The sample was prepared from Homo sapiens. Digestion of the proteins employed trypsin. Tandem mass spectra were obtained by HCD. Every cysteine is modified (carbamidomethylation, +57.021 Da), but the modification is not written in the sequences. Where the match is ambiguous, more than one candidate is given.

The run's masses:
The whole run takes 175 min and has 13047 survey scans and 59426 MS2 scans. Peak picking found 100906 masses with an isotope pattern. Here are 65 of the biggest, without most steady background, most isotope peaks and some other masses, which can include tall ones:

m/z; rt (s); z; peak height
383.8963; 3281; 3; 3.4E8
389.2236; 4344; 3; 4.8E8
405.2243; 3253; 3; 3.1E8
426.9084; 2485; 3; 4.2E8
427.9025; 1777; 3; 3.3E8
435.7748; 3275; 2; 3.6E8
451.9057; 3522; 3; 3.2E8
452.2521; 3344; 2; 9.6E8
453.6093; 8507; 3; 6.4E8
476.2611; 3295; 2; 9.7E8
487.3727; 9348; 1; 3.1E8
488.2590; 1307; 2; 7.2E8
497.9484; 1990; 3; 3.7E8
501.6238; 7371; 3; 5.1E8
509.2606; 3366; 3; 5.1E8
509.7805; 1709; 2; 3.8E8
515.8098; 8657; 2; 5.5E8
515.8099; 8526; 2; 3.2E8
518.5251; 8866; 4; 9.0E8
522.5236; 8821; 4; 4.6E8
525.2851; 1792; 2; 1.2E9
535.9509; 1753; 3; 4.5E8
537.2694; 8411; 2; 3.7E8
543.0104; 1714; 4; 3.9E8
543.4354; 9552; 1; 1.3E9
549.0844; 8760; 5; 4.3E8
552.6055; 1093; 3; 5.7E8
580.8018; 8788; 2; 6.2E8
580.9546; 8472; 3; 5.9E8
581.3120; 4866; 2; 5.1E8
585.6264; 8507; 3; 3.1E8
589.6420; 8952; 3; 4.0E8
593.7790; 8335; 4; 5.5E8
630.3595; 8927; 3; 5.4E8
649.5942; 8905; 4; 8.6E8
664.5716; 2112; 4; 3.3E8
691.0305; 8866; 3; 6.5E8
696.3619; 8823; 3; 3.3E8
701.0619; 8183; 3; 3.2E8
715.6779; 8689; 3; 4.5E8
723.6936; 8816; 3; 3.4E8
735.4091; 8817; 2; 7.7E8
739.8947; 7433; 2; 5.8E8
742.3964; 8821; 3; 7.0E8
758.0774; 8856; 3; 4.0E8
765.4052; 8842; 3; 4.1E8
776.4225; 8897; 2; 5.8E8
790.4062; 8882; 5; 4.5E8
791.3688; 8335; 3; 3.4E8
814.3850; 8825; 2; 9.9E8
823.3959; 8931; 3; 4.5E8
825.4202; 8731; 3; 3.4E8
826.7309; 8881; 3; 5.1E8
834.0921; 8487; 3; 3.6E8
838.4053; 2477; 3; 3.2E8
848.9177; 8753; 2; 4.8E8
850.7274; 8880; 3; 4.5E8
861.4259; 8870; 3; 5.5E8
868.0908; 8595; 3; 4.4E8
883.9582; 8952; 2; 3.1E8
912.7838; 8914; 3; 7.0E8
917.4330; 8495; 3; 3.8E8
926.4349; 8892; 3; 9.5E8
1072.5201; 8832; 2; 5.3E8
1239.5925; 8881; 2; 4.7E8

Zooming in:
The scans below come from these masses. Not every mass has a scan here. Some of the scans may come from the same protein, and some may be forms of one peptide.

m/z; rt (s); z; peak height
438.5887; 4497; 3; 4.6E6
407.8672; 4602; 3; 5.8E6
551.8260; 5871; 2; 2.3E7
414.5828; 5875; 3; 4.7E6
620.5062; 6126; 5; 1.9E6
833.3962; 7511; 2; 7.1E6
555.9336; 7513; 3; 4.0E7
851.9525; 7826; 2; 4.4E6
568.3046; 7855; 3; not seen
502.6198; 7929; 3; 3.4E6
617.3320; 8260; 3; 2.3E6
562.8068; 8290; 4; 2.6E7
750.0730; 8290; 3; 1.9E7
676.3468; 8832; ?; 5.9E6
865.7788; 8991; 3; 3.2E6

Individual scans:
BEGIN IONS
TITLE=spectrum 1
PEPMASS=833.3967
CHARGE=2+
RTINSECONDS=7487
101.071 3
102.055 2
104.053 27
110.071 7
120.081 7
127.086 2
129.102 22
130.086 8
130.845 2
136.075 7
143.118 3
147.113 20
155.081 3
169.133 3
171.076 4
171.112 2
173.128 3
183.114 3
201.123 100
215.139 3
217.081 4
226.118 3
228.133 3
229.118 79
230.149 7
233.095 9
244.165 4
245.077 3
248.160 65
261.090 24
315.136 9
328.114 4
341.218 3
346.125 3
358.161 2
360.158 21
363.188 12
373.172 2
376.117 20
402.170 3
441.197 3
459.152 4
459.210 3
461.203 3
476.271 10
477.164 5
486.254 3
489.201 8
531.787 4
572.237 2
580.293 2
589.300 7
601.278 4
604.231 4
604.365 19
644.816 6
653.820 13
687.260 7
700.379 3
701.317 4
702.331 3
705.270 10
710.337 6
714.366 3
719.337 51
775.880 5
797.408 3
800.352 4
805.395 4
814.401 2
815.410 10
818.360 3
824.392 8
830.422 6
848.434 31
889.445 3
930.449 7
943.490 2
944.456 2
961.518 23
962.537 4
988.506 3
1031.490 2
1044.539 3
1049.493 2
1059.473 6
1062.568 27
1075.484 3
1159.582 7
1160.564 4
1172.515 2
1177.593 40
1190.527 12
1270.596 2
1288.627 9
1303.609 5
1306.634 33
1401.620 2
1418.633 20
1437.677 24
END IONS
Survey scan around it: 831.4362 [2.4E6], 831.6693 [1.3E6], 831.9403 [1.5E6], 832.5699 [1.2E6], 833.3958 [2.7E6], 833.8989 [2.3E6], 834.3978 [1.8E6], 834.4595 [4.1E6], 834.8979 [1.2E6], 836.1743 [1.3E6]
Putative peptide: DIMEDTIEDKLDTK
Probability correct: 99%
Competing matches: none found
Identified fragments: 102.055 = immonium E, 104.053 = immonium M, 129.102 = y1-H2O, 130.086 = y1-NH3, 147.113 = y1, 201.123 = a2, 215.139 = internal TI, 217.081 = internal DT, 229.118 = b2, 230.149 = y2-H2O, 233.095 = internal ME-CO, 245.077 = internal ED, 248.160 = y2, 261.090 = internal ME, 328.114 = internal EDT-H2O, 346.125 = internal EDT, 358.161 = internal IED, 360.158 = b3, 363.188 = y3, 373.172 = internal EDK, 376.117 = internal MED, 459.210 = internal EDTI, 461.203 = a4, 476.271 = y4, 477.164 = internal MEDT, 486.254 = internal IEDK, 489.201 = b4, 531.787 = y9++, 580.293 = y10-H2O++, 589.300 = y10++, 604.231 = b5, 604.365 = y5, 644.816 = y11-H2O++, 653.820 = y11++, 687.260 = b6-H2O, 705.270 = b6, 710.337 = y12-H2O++, 719.337 = y12++, 775.880 = y13++, 800.352 = b7-H2O, 818.360 = b7, 824.392 = parent-H2O++, 830.422 = y7-H2O, 848.434 = y7, 961.518 = y8, 1062.568 = y9, 1159.582 = y10-H2O, 1160.564 = y10-NH3, 1172.515 = b10-H2O, 1177.593 = y10, 1190.527 = b10, 1288.627 = y11-H2O, 1303.609 = b11, 1306.634 = y11, 1418.633 = b12, 1437.677 = y12

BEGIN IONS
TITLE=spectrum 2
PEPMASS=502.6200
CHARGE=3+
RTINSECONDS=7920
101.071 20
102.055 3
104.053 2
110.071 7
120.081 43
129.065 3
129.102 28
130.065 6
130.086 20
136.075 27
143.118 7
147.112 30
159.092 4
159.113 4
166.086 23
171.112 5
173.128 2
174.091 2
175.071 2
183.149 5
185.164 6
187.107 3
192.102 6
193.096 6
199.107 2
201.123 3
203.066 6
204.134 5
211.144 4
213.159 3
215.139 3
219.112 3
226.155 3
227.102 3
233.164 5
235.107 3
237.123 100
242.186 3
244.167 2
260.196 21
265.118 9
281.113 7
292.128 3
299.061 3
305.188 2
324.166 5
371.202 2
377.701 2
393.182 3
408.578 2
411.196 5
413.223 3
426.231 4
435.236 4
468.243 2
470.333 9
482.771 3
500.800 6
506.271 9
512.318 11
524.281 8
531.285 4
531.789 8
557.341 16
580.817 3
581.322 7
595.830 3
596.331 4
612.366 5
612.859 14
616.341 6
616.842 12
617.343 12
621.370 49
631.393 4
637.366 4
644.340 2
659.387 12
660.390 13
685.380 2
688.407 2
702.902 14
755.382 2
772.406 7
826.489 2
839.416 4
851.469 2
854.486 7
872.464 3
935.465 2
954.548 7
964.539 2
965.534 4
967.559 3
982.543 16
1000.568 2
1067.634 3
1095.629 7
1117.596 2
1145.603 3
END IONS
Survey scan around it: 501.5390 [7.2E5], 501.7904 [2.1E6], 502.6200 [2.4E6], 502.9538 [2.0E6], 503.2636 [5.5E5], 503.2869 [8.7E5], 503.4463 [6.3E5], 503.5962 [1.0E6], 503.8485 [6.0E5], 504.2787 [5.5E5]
Putative peptide: TYQLSRWTPIIK
Probability correct: 99%
Competing matches: none found
Identified fragments: 101.071 = immonium Q, 129.102 = y1-H2O, 130.086 = y1-NH3, 136.075 = immonium Y, 147.112 = y1, 159.092 = immonium W, 171.112 = internal TP-CO, 173.128 = internal LS-CO, 183.149 = internal PI-CO, 199.107 = internal TP, 201.123 = internal LS, 211.144 = internal PI, 237.123 = a2, 242.186 = y2-H2O, 260.196 = y2, 265.118 = b2, 292.128 = internal YQ, 468.243 = b7++, 470.333 = y4, 500.800 = y8++, 557.341 = y9++, 612.366 = y10-H2O++, 612.859 = y10-NH3++, 621.370 = y10++, 702.902 = y11++, 935.465 = b7

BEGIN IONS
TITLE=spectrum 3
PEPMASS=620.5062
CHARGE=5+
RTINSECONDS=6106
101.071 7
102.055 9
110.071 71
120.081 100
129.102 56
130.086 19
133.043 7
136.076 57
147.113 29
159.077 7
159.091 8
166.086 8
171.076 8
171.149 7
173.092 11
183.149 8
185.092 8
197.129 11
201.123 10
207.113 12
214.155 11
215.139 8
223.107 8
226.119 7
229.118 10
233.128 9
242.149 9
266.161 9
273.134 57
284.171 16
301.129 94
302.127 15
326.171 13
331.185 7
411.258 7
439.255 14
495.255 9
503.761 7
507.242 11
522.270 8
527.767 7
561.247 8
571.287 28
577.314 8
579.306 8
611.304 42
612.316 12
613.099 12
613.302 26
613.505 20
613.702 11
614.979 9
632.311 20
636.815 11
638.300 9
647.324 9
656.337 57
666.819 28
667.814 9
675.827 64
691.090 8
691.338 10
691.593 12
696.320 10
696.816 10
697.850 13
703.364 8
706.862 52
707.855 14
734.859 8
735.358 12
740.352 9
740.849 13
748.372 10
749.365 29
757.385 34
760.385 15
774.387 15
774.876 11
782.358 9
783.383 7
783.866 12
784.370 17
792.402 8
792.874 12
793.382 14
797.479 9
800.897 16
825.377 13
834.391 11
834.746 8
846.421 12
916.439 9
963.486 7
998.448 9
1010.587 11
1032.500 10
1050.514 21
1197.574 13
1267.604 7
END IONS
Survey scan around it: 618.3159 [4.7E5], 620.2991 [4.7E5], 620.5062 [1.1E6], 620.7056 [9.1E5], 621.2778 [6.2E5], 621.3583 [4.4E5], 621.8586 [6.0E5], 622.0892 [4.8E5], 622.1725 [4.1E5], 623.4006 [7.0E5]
Putative peptide: HYPYISTRSSASFSTTAVSARYGHWHK selected as M+1
Probability correct: 90%
Competing matches: none found
Identified fragments: 110.071 = immonium H, 120.081 = immonium F, 129.102 = y1-H2O, 130.086 = y1-NH3, 136.076 = immonium Y, 147.113 = y1, 159.077 = internal SA, 159.091 = immonium W, 173.092 = internal TA, 201.123 = internal IS, 266.161 = y2-H2O, 273.134 = a2, 284.171 = y2, 301.129 = b2, 527.767 = y8++, 561.247 = b4, 571.287 = y9++, 612.316 = y16+++, 632.311 = b11++, 647.324 = y11-H2O++, 656.337 = y11++, 666.819 = b12-H2O++, 675.827 = b12++, 697.850 = y12-H2O++, 706.862 = y12++, 740.352 = b13-H2O++, 740.849 = b13-NH3++, 748.372 = y13-H2O++, 749.365 = b13++, 757.385 = y13++, 783.866 = b14-H2O++, 784.370 = b14-NH3++, 792.402 = y14-NH3++, 792.874 = b14++, 793.382 = b14++ isotope, 800.897 = y14++, 834.391 = b15-H2O++, 846.421 = y23+++

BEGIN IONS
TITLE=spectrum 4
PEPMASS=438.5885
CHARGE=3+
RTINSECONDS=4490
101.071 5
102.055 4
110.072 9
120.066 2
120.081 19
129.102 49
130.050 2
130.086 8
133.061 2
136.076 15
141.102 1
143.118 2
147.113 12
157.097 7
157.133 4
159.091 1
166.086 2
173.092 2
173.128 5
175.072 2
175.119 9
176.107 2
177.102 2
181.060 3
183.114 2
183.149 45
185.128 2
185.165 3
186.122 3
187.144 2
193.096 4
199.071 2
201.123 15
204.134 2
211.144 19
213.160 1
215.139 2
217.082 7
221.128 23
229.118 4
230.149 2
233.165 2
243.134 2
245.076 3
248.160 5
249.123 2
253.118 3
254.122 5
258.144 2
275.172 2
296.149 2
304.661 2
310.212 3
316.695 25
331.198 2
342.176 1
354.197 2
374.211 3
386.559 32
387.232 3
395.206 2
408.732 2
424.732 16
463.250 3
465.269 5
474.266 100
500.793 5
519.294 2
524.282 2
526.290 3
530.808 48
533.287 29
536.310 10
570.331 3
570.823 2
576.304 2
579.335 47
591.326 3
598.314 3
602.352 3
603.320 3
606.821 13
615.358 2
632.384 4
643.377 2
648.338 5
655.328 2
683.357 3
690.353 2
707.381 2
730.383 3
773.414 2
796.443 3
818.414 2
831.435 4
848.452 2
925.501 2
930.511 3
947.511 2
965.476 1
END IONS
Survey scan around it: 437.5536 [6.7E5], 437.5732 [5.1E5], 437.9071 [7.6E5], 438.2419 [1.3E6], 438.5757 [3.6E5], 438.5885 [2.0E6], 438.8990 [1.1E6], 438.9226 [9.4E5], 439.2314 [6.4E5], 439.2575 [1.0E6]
Putative peptide: GVPIVTDSTLRR
Probability correct: 99%
Competing matches: none found
Identified fragments: 129.102 = a2, 157.097 = b2, 173.128 = internal VT-CO, 175.119 = y1, 183.114 = internal VT-H2O, 183.149 = internal PI-CO, 185.165 = internal IV-CO, 187.144 = internal TL-CO, 199.071 = internal TD-H2O, 201.123 = internal VT, 211.144 = internal PI, 213.160 = internal IV, 215.139 = internal TL, 217.082 = internal TD, 310.212 = internal VPI, 316.695 = y5++, 374.211 = y6++, 386.559 = y10+++, 424.732 = y7++, 474.266 = y8++, 526.290 = internal PIVTD, 530.808 = y9++, 570.823 = y10-NH3++, 579.335 = y10++, 615.358 = y5-NH3, 632.384 = y5, 730.383 = y6-NH3, 831.435 = y7-NH3, 848.452 = y7

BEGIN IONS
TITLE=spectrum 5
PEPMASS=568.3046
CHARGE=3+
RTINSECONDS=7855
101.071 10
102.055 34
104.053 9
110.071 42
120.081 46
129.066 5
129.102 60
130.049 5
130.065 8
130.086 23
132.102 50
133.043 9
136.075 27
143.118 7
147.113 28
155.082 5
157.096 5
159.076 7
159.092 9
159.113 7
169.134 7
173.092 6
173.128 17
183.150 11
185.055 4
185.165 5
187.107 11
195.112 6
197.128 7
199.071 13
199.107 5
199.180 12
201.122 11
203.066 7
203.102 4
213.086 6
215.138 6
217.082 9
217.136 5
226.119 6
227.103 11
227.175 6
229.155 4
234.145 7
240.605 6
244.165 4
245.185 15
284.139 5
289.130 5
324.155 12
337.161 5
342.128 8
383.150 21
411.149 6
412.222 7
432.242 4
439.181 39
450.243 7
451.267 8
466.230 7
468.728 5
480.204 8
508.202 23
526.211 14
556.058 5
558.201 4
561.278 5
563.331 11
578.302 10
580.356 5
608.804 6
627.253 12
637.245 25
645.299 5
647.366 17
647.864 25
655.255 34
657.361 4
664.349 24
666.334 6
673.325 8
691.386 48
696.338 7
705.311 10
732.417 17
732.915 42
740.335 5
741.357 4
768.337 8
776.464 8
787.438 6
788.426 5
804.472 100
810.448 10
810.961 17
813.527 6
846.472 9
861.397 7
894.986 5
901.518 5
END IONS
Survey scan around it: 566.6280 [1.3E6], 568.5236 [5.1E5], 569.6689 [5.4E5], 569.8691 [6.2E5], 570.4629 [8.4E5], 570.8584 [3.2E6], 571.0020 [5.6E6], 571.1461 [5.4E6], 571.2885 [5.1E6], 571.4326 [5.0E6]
Putative peptide: LIQHAQIPPEDSEII
Probability correct: 99%
Competing matches: none found
Identified fragments: 101.071 = immonium Q, 102.055 = immonium E, 110.071 = immonium H, 132.102 = y1, 199.180 = a2, 227.175 = b2, 245.185 = y2, 324.155 = internal PPE, 337.161 = internal QHA, 342.128 = internal PED, 439.181 = internal PPED, 450.243 = internal IQHA, 451.267 = b8++, 526.211 = internal PPEDS, 558.201 = internal PEDSE, 563.331 = b5, 655.255 = internal PPEDSE, 666.334 = y12-NH3++, 691.386 = b6, 787.438 = b7-NH3, 804.472 = b7, 901.518 = b8

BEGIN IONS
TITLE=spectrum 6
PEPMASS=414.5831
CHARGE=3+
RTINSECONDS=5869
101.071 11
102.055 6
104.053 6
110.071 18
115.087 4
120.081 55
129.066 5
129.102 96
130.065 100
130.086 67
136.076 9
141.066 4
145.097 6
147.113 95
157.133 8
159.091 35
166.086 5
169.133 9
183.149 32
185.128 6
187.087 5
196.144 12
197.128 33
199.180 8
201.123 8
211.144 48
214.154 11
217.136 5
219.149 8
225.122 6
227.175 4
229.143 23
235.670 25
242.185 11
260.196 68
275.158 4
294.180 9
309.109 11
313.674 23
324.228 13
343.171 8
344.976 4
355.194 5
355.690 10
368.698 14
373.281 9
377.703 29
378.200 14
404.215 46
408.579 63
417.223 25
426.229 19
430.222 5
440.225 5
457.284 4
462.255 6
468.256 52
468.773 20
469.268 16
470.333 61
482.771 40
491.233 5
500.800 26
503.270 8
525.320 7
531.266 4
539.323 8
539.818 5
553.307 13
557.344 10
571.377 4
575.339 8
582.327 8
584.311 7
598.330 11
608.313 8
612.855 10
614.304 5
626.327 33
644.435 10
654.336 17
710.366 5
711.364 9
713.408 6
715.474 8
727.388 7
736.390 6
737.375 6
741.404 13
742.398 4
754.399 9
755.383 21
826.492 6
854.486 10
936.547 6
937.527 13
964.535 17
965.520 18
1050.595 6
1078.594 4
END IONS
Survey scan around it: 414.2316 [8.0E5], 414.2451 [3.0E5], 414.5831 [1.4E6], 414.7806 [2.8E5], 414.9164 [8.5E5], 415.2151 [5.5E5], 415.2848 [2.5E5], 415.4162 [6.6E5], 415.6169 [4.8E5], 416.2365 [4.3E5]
Against scan 2, this peptide measures about 264.11 Da lighter. The peaks in common include that scan's y1, y2, y4, y8++ and y9++.
Putative peptide: QLSRWTPIIK
Probability correct: 99%
Competing matches: none found
Identified fragments: 101.071 = a1, 129.102 = y1-H2O, 130.086 = y1-NH3, 147.113 = y1, 159.091 = immonium W, 183.149 = internal PI-CO, 199.180 = internal II-CO, 201.123 = internal LS, 211.144 = internal PI, 214.154 = a2, 225.122 = b2-NH3, 227.175 = internal II, 235.670 = y4++, 242.185 = y2-H2O, 260.196 = y2, 324.228 = internal PII, 373.281 = y3, 377.703 = b6-H2O++, 408.579 = parent-H2O+++, 426.229 = b7-H2O++, 430.222 = internal SRW, 457.284 = y7++, 468.256 = b4-NH3, 470.333 = y4, 482.771 = b8-H2O++, 500.800 = y8++, 531.266 = internal SRWT, 557.344 = y9++, 571.377 = y5, 654.336 = b5-NH3, 754.399 = b6-H2O, 755.383 = b6-NH3, 964.535 = b8-H2O, 965.520 = b8-NH3, 1078.594 = b9-NH3

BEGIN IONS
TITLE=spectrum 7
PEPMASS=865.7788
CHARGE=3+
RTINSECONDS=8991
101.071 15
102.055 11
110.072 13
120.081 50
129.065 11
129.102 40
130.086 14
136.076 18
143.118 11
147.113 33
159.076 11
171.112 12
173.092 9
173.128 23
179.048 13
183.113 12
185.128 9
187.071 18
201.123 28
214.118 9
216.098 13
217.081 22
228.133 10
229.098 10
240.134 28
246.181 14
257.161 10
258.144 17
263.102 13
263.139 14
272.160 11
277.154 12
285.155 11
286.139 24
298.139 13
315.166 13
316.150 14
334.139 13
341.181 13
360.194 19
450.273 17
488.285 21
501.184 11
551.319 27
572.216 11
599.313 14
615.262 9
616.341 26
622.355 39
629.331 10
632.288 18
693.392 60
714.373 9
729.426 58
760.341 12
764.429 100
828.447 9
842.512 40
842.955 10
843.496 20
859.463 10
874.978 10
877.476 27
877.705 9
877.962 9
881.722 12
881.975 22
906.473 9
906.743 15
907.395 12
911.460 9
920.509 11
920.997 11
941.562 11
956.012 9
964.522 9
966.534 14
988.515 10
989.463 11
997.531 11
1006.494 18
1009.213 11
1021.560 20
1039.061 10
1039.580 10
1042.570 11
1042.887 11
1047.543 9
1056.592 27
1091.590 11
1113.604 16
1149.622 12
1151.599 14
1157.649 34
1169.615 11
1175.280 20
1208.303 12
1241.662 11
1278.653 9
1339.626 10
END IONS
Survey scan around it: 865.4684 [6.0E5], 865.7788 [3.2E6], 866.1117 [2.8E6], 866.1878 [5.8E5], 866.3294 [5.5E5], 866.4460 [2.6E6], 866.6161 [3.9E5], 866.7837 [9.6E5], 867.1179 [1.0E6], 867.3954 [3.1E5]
Putative peptide: TDTSNIQFVFDAVTDVIIQNNLK
Probability correct: 99%
Competing matches: none found
Identified fragments: 101.071 = immonium Q, 120.081 = immonium F, 129.102 = y1-H2O, 130.086 = y1-NH3, 147.113 = y1, 217.081 = b2, 272.160 = internal AVT, 286.139 = internal DAV, 298.139 = internal VTD-H2O, 315.166 = internal SNI, 316.150 = internal VTD, 334.139 = internal FDA, 488.285 = y4, 599.313 = y5-NH3, 615.262 = b6-NH3, 616.341 = y5, 632.288 = b6, 729.426 = y6, 760.341 = b7, 842.512 = y7, 941.562 = y8, 989.463 = b9-NH3, 1006.494 = b9, 1039.061 = y18++, 1039.580 = y9-NH3, 1056.592 = y9, 1157.649 = y10, 1339.626 = b12

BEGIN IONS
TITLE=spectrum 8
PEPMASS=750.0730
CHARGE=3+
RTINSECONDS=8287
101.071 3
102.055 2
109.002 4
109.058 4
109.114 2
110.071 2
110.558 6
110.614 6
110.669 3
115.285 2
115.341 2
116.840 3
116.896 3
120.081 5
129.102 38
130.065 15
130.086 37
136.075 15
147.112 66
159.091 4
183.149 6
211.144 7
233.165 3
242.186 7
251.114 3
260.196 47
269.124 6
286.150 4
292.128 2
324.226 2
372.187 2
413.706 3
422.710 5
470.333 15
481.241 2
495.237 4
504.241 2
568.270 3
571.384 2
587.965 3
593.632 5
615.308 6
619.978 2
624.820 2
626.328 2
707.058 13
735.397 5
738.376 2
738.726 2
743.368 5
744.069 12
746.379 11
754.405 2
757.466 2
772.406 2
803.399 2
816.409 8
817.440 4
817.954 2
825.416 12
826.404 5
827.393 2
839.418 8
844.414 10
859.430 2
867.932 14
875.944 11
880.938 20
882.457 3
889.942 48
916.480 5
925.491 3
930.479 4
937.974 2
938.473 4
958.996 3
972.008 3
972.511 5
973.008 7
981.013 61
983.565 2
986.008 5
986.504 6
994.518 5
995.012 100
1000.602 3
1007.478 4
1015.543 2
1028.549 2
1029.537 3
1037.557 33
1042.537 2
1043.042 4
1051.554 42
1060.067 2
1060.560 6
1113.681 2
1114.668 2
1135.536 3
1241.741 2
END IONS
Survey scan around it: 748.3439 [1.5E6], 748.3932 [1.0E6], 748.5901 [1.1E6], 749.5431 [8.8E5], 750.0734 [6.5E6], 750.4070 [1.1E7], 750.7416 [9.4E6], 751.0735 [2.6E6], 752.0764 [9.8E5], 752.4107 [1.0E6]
Compared with scan 2, this peptide measures about 742.36 Da heavier. Recurring here: scan 2's y1, y2 and y4. Moved by the same mass, divided by the ion's charge: that scan's b2 to 1007.478 (b8 here), b7++ to 839.418 (b13++ here).
Putative peptide: ERISEQTYQLSRWTPIIK
Probability correct: 99%
Competing matches: none found
Identified fragments: 101.071 = immonium Q, 102.055 = a1, 129.102 = y1-H2O, 130.086 = y1-NH3, 136.075 = immonium Y, 147.112 = y1, 159.091 = immonium W, 183.149 = internal PI-CO, 211.144 = internal PI, 242.186 = y2-H2O, 260.196 = y2, 269.124 = b2-NH3, 286.150 = b2, 292.128 = internal YQ, 324.226 = internal PII, 372.187 = b6++, 413.706 = b7-H2O++, 422.710 = b7++, 470.333 = y4, 495.237 = b8-H2O++, 504.241 = b8++, 568.270 = b9++, 571.384 = y5, 615.308 = b5, 624.820 = b10++, 707.058 = y17+++, 743.368 = b6, 744.069 = parent-H2O+++, 746.379 = b12++, 757.466 = y6, 826.404 = b7-H2O, 827.393 = b7-NH3, 839.418 = b13++, 844.414 = b7, 880.938 = b14-H2O++, 889.942 = b14++, 916.480 = y15-H2O++, 925.491 = y15++, 938.473 = b15++, 983.565 = y8-NH3, 986.008 = b16-H2O++, 986.504 = b16-NH3++, 995.012 = b16++, 1000.602 = y8, 1007.478 = b8, 1042.537 = b17-H2O++, 1043.042 = b17-NH3++, 1051.554 = b17++, 1113.681 = y9, 1135.536 = b9, 1241.741 = y10

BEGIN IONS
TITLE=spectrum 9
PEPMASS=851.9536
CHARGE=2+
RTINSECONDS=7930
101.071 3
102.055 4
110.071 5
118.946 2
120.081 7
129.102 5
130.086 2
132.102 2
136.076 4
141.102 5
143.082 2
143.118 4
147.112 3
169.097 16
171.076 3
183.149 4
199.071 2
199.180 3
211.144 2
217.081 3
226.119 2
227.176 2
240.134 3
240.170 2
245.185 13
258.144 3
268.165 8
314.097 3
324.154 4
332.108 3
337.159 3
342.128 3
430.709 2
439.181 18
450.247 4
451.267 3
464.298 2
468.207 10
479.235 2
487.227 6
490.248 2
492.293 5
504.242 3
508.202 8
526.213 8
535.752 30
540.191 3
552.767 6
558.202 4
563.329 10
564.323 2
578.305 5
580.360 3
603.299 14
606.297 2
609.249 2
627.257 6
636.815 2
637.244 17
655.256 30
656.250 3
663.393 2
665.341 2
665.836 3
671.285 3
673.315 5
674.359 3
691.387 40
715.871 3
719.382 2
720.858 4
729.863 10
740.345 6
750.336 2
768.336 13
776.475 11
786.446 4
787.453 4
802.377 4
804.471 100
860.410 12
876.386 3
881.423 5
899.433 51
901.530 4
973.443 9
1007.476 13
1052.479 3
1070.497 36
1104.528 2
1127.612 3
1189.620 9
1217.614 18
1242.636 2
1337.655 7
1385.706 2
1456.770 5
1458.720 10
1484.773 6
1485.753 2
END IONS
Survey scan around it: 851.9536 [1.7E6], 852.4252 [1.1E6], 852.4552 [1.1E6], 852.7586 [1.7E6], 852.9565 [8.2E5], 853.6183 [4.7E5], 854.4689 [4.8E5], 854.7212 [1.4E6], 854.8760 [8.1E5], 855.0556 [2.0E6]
Same neutral mass as scan 5, in a different charge state. Recurring here: that scan's b2, b5, b6, b7, b8, b8++, y1 and y2.
Putative peptide: LIQHAQIPPEDSEII
Probability correct: 99%
Competing matches: none found
Identified fragments: 101.071 = immonium Q, 102.055 = immonium E, 110.071 = immonium H, 132.102 = y1, 199.180 = a2, 227.176 = b2, 245.185 = y2, 314.097 = internal EDS-H2O, 324.154 = internal PPE, 332.108 = internal EDS, 337.159 = internal QHA, 342.128 = internal PED, 439.181 = internal PPED, 450.247 = internal IQHA, 451.267 = b8++, 464.298 = a4, 492.293 = b4, 526.213 = internal PPEDS, 558.202 = internal PEDSE, 563.329 = b5, 655.256 = internal PPEDSE, 663.393 = a6, 665.341 = b12++, 665.836 = y12-H2O++, 671.285 = internal PEDSEI, 674.359 = b6-NH3, 691.387 = b6, 720.858 = b13-H2O++, 729.863 = b13++, 776.475 = a7, 787.453 = b7-NH3, 802.377 = y7, 804.471 = b7, 881.423 = y8-H2O, 899.433 = y8, 901.530 = b8, 1127.612 = b10, 1242.636 = b11, 1458.720 = b13

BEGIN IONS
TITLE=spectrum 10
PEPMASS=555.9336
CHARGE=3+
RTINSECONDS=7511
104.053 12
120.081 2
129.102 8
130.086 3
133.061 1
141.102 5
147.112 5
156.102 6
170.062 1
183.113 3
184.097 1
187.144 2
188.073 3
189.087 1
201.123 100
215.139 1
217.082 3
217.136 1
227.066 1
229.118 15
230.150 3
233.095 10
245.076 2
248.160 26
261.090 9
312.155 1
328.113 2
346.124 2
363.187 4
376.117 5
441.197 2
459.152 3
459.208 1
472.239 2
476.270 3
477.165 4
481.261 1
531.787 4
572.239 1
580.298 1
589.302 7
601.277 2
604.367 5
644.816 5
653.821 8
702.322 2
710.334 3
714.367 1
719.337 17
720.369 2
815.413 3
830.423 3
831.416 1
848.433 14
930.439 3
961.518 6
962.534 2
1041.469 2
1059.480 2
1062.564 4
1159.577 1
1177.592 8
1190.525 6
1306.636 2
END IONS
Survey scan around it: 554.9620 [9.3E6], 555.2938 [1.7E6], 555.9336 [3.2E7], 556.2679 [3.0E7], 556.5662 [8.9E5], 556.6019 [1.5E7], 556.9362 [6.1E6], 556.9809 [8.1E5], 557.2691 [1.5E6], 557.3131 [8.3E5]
Same neutral mass as scan 1, at another charge and at about the same time. Recurring here: that scan's y8, y9, y9++, y10, y10++, y11, y11++ and y12++.
Putative peptide: DIMEDTIEDKLDTK
Probability correct: 99%
Competing matches: none found
Identified fragments: 104.053 = immonium M, 129.102 = y1-H2O, 130.086 = y1-NH3, 147.112 = y1, 187.144 = internal TI-CO, 189.087 = internal DT-CO, 201.123 = a2, 215.139 = internal TI, 217.082 = internal DT, 227.066 = internal ED-H2O, 229.118 = b2, 230.150 = y2-H2O, 233.095 = internal ME-CO, 245.076 = internal ED, 248.160 = y2, 261.090 = internal ME, 328.113 = internal EDT-H2O, 346.124 = internal EDT, 363.187 = y3, 376.117 = internal MED, 459.208 = internal EDTI, 472.239 = internal DKLD, 476.270 = y4, 477.165 = internal MEDT, 481.261 = y8++, 531.787 = y9++, 580.298 = y10-H2O++, 589.302 = y10++, 604.367 = y5, 644.816 = y11-H2O++, 653.821 = y11++, 710.334 = y12-H2O++, 719.337 = y12++, 830.423 = y7-H2O, 848.433 = y7, 961.518 = y8, 1062.564 = y9, 1159.577 = y10-H2O, 1177.592 = y10, 1190.525 = b10, 1306.636 = y11

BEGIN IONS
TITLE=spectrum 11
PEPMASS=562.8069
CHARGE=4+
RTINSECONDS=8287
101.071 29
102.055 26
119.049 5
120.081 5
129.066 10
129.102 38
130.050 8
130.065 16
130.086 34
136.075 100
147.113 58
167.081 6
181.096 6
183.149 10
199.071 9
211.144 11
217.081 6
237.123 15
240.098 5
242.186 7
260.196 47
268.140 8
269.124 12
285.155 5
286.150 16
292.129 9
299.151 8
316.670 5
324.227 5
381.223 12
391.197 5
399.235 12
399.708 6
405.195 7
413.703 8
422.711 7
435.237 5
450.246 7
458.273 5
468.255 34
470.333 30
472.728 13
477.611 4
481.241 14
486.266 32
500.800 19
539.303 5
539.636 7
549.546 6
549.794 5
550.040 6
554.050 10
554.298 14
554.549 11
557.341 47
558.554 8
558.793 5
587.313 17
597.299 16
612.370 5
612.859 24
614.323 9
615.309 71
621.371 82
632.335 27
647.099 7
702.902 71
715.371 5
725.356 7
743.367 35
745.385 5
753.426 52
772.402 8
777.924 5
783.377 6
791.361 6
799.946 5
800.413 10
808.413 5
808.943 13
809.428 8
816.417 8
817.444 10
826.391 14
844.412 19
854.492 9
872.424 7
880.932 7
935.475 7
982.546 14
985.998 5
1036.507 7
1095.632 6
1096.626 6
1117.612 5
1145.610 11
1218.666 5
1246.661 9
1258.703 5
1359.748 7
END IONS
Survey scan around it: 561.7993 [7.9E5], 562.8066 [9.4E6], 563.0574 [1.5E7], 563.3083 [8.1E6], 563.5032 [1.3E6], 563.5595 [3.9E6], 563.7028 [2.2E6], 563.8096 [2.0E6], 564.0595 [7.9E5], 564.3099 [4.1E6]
Same neutral mass as scan 8, in a different charge state and at about the same time. The peaks in common include that scan's b2, b5, b6, b7, b7++, y1, y2 and y4.
Putative peptide: ERISEQTYQLSRWTPIIK
Probability correct: 99%
Competing matches: none found
Identified fragments: 101.071 = immonium Q, 102.055 = a1, 129.102 = y1-H2O, 130.086 = y1-NH3, 136.075 = immonium Y, 147.113 = y1, 183.149 = internal PI-CO, 199.071 = internal SE-H2O, 211.144 = internal PI, 217.081 = internal SE, 242.186 = y2-H2O, 260.196 = y2, 268.140 = b2-H2O, 269.124 = b2-NH3, 286.150 = b2, 292.129 = internal YQ, 299.151 = b5-H2O++, 324.227 = internal PII, 381.223 = b3-H2O, 399.235 = b3, 413.703 = b7-H2O++, 422.711 = b7++, 458.273 = a4, 468.255 = b4-H2O, 470.333 = y4, 486.266 = b4, 500.800 = y8++, 557.341 = y9++, 558.554 = parent-NH3++++, 587.313 = a5, 597.299 = b5-H2O, 612.370 = y10-H2O++, 612.859 = y10-NH3++, 615.309 = b5, 621.371 = y10++, 702.902 = y11++, 715.371 = a6, 725.356 = b6-H2O, 743.367 = b6, 753.426 = y12++, 808.943 = y13-NH3++, 816.417 = a7, 844.412 = b7, 880.932 = b14-H2O++, 985.998 = b16-H2O++

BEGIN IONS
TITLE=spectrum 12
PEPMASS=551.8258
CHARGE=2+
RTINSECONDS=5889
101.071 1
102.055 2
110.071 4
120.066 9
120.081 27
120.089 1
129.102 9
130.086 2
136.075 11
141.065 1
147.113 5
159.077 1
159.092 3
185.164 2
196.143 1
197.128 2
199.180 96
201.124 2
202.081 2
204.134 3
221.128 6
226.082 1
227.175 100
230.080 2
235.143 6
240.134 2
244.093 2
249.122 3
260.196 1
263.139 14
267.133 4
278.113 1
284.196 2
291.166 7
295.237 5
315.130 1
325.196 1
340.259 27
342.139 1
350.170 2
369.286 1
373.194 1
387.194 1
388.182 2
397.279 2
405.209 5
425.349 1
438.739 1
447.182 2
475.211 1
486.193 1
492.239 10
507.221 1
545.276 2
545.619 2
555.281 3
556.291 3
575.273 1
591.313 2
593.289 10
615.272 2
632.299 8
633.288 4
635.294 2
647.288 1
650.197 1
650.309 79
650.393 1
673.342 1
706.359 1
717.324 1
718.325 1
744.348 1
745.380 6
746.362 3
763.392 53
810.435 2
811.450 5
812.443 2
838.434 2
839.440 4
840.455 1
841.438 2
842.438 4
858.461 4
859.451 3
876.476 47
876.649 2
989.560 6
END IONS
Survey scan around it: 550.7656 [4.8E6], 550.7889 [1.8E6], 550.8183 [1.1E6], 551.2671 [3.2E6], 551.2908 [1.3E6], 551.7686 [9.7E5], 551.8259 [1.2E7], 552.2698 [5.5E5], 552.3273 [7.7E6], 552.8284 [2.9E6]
Putative peptide: LLLLGTSNSGK
Probability correct: 99%
Competing matches: none found
Identified fragments: 129.102 = y1-H2O, 130.086 = y1-NH3, 141.065 = internal GT-H2O, 147.113 = y1, 159.077 = internal GT, 199.180 = a2, 202.081 = internal SN, 204.134 = y2, 227.175 = b2, 284.196 = internal LLG, 291.166 = y3, 340.259 = b3, 373.194 = y8-H2O++, 387.194 = y4-H2O, 388.182 = y4-NH3, 397.279 = internal LLLG, 405.209 = y4, 438.739 = y9++, 475.211 = y5-NH3, 492.239 = y5, 575.273 = y6-H2O, 593.289 = y6, 632.299 = y7-H2O, 633.288 = y7-NH3, 650.309 = y7, 745.380 = y8-H2O, 746.362 = y8-NH3, 763.392 = y8, 858.461 = y9-H2O, 859.451 = y9-NH3, 876.476 = y9, 989.560 = y10

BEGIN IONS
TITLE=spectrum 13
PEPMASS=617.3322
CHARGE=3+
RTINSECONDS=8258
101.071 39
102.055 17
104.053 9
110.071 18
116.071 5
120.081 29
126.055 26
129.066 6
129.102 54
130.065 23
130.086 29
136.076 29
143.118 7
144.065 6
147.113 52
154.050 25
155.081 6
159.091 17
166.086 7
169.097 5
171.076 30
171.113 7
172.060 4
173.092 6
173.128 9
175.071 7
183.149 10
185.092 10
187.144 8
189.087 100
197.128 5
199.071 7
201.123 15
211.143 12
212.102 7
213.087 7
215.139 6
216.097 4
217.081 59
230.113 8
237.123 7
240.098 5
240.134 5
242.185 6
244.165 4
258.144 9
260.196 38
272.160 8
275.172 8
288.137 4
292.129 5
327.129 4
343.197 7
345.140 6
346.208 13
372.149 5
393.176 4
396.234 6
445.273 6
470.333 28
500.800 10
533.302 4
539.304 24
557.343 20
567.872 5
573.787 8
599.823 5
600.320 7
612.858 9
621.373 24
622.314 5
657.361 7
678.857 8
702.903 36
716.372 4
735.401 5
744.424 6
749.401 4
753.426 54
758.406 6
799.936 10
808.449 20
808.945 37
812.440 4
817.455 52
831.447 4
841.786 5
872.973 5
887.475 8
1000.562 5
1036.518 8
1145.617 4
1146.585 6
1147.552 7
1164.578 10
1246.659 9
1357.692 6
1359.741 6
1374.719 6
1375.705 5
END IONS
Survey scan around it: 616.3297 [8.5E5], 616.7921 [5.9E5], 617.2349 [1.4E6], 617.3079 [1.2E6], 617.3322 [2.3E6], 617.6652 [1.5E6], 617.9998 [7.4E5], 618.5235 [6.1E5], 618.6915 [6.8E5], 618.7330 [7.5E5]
Compared with scan 2, the neutral mass is about 344.14 Da heavier. The peaks in common include that scan's y1, y2, y4, y8++, y9++, y10++ and y11++.
Putative peptide: SEQTYQLSRWTPIIK
Probability correct: 99%
Competing matches: none found
Identified fragments: 101.071 = immonium Q, 102.055 = immonium E, 129.102 = y1-H2O, 130.086 = y1-NH3, 136.076 = immonium Y, 147.113 = y1, 159.091 = immonium W, 173.128 = internal LS-CO, 183.149 = internal PI-CO, 187.144 = y3++, 189.087 = a2, 199.071 = b2-H2O, 201.123 = internal LS, 211.143 = internal PI, 212.102 = internal QT-H2O, 217.081 = b2, 230.113 = internal QT, 242.185 = y2-H2O, 260.196 = y2, 292.129 = internal YQ, 327.129 = b3-H2O, 345.140 = b3, 393.176 = internal QTY, 470.333 = y4, 500.800 = y8++, 557.343 = y9++, 612.858 = y10-NH3++, 621.373 = y10++, 702.903 = y11++, 744.424 = y12-H2O++, 753.426 = y12++, 808.449 = y13-H2O++, 808.945 = y13-NH3++, 817.455 = y13++, 872.973 = y14-H2O++

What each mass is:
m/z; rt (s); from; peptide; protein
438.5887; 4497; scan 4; GVPIVTDSTLRR; STXBP1
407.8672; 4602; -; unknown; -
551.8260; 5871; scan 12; LLLLGTSNSGK; GNAZ
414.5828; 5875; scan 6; QLSRWTPIIK; STXBP1
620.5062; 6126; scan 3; HYPYISTRSSASFSTTAVSARYGHWHK selected as M+1; STXBP1
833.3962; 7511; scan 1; DIMEDTIEDKLDTK; STXBP1
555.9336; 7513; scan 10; DIMEDTIEDKLDTK; STXBP1
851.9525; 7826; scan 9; LIQHAQIPPEDSEII; STXBP1
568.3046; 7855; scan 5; LIQHAQIPPEDSEII; STXBP1
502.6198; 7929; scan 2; TYQLSRWTPIIK; STXBP1
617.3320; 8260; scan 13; SEQTYQLSRWTPIIK; STXBP1
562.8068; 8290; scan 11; ERISEQTYQLSRWTPIIK; STXBP1
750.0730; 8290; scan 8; ERISEQTYQLSRWTPIIK; STXBP1
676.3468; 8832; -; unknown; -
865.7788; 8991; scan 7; TDTSNIQFVFDAVTDVIIQNNLK; GNAZ

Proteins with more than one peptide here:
- Scans 1, 2, 3, 4, 5, 6, 8, 9, 10, 11 and 13: 8 peptides of Syntaxin-binding protein 1 (STXBP1, P61764). These scans cover residues 426-440, 447-458 and 466-524 of its 594 residues.
- Scans 7 and 12: 2 peptides of Guanine nucleotide-binding protein G(z) subunit alpha (GNAZ, P19086). These scans cover residues 36-46 and 328-350 of its 355 residues.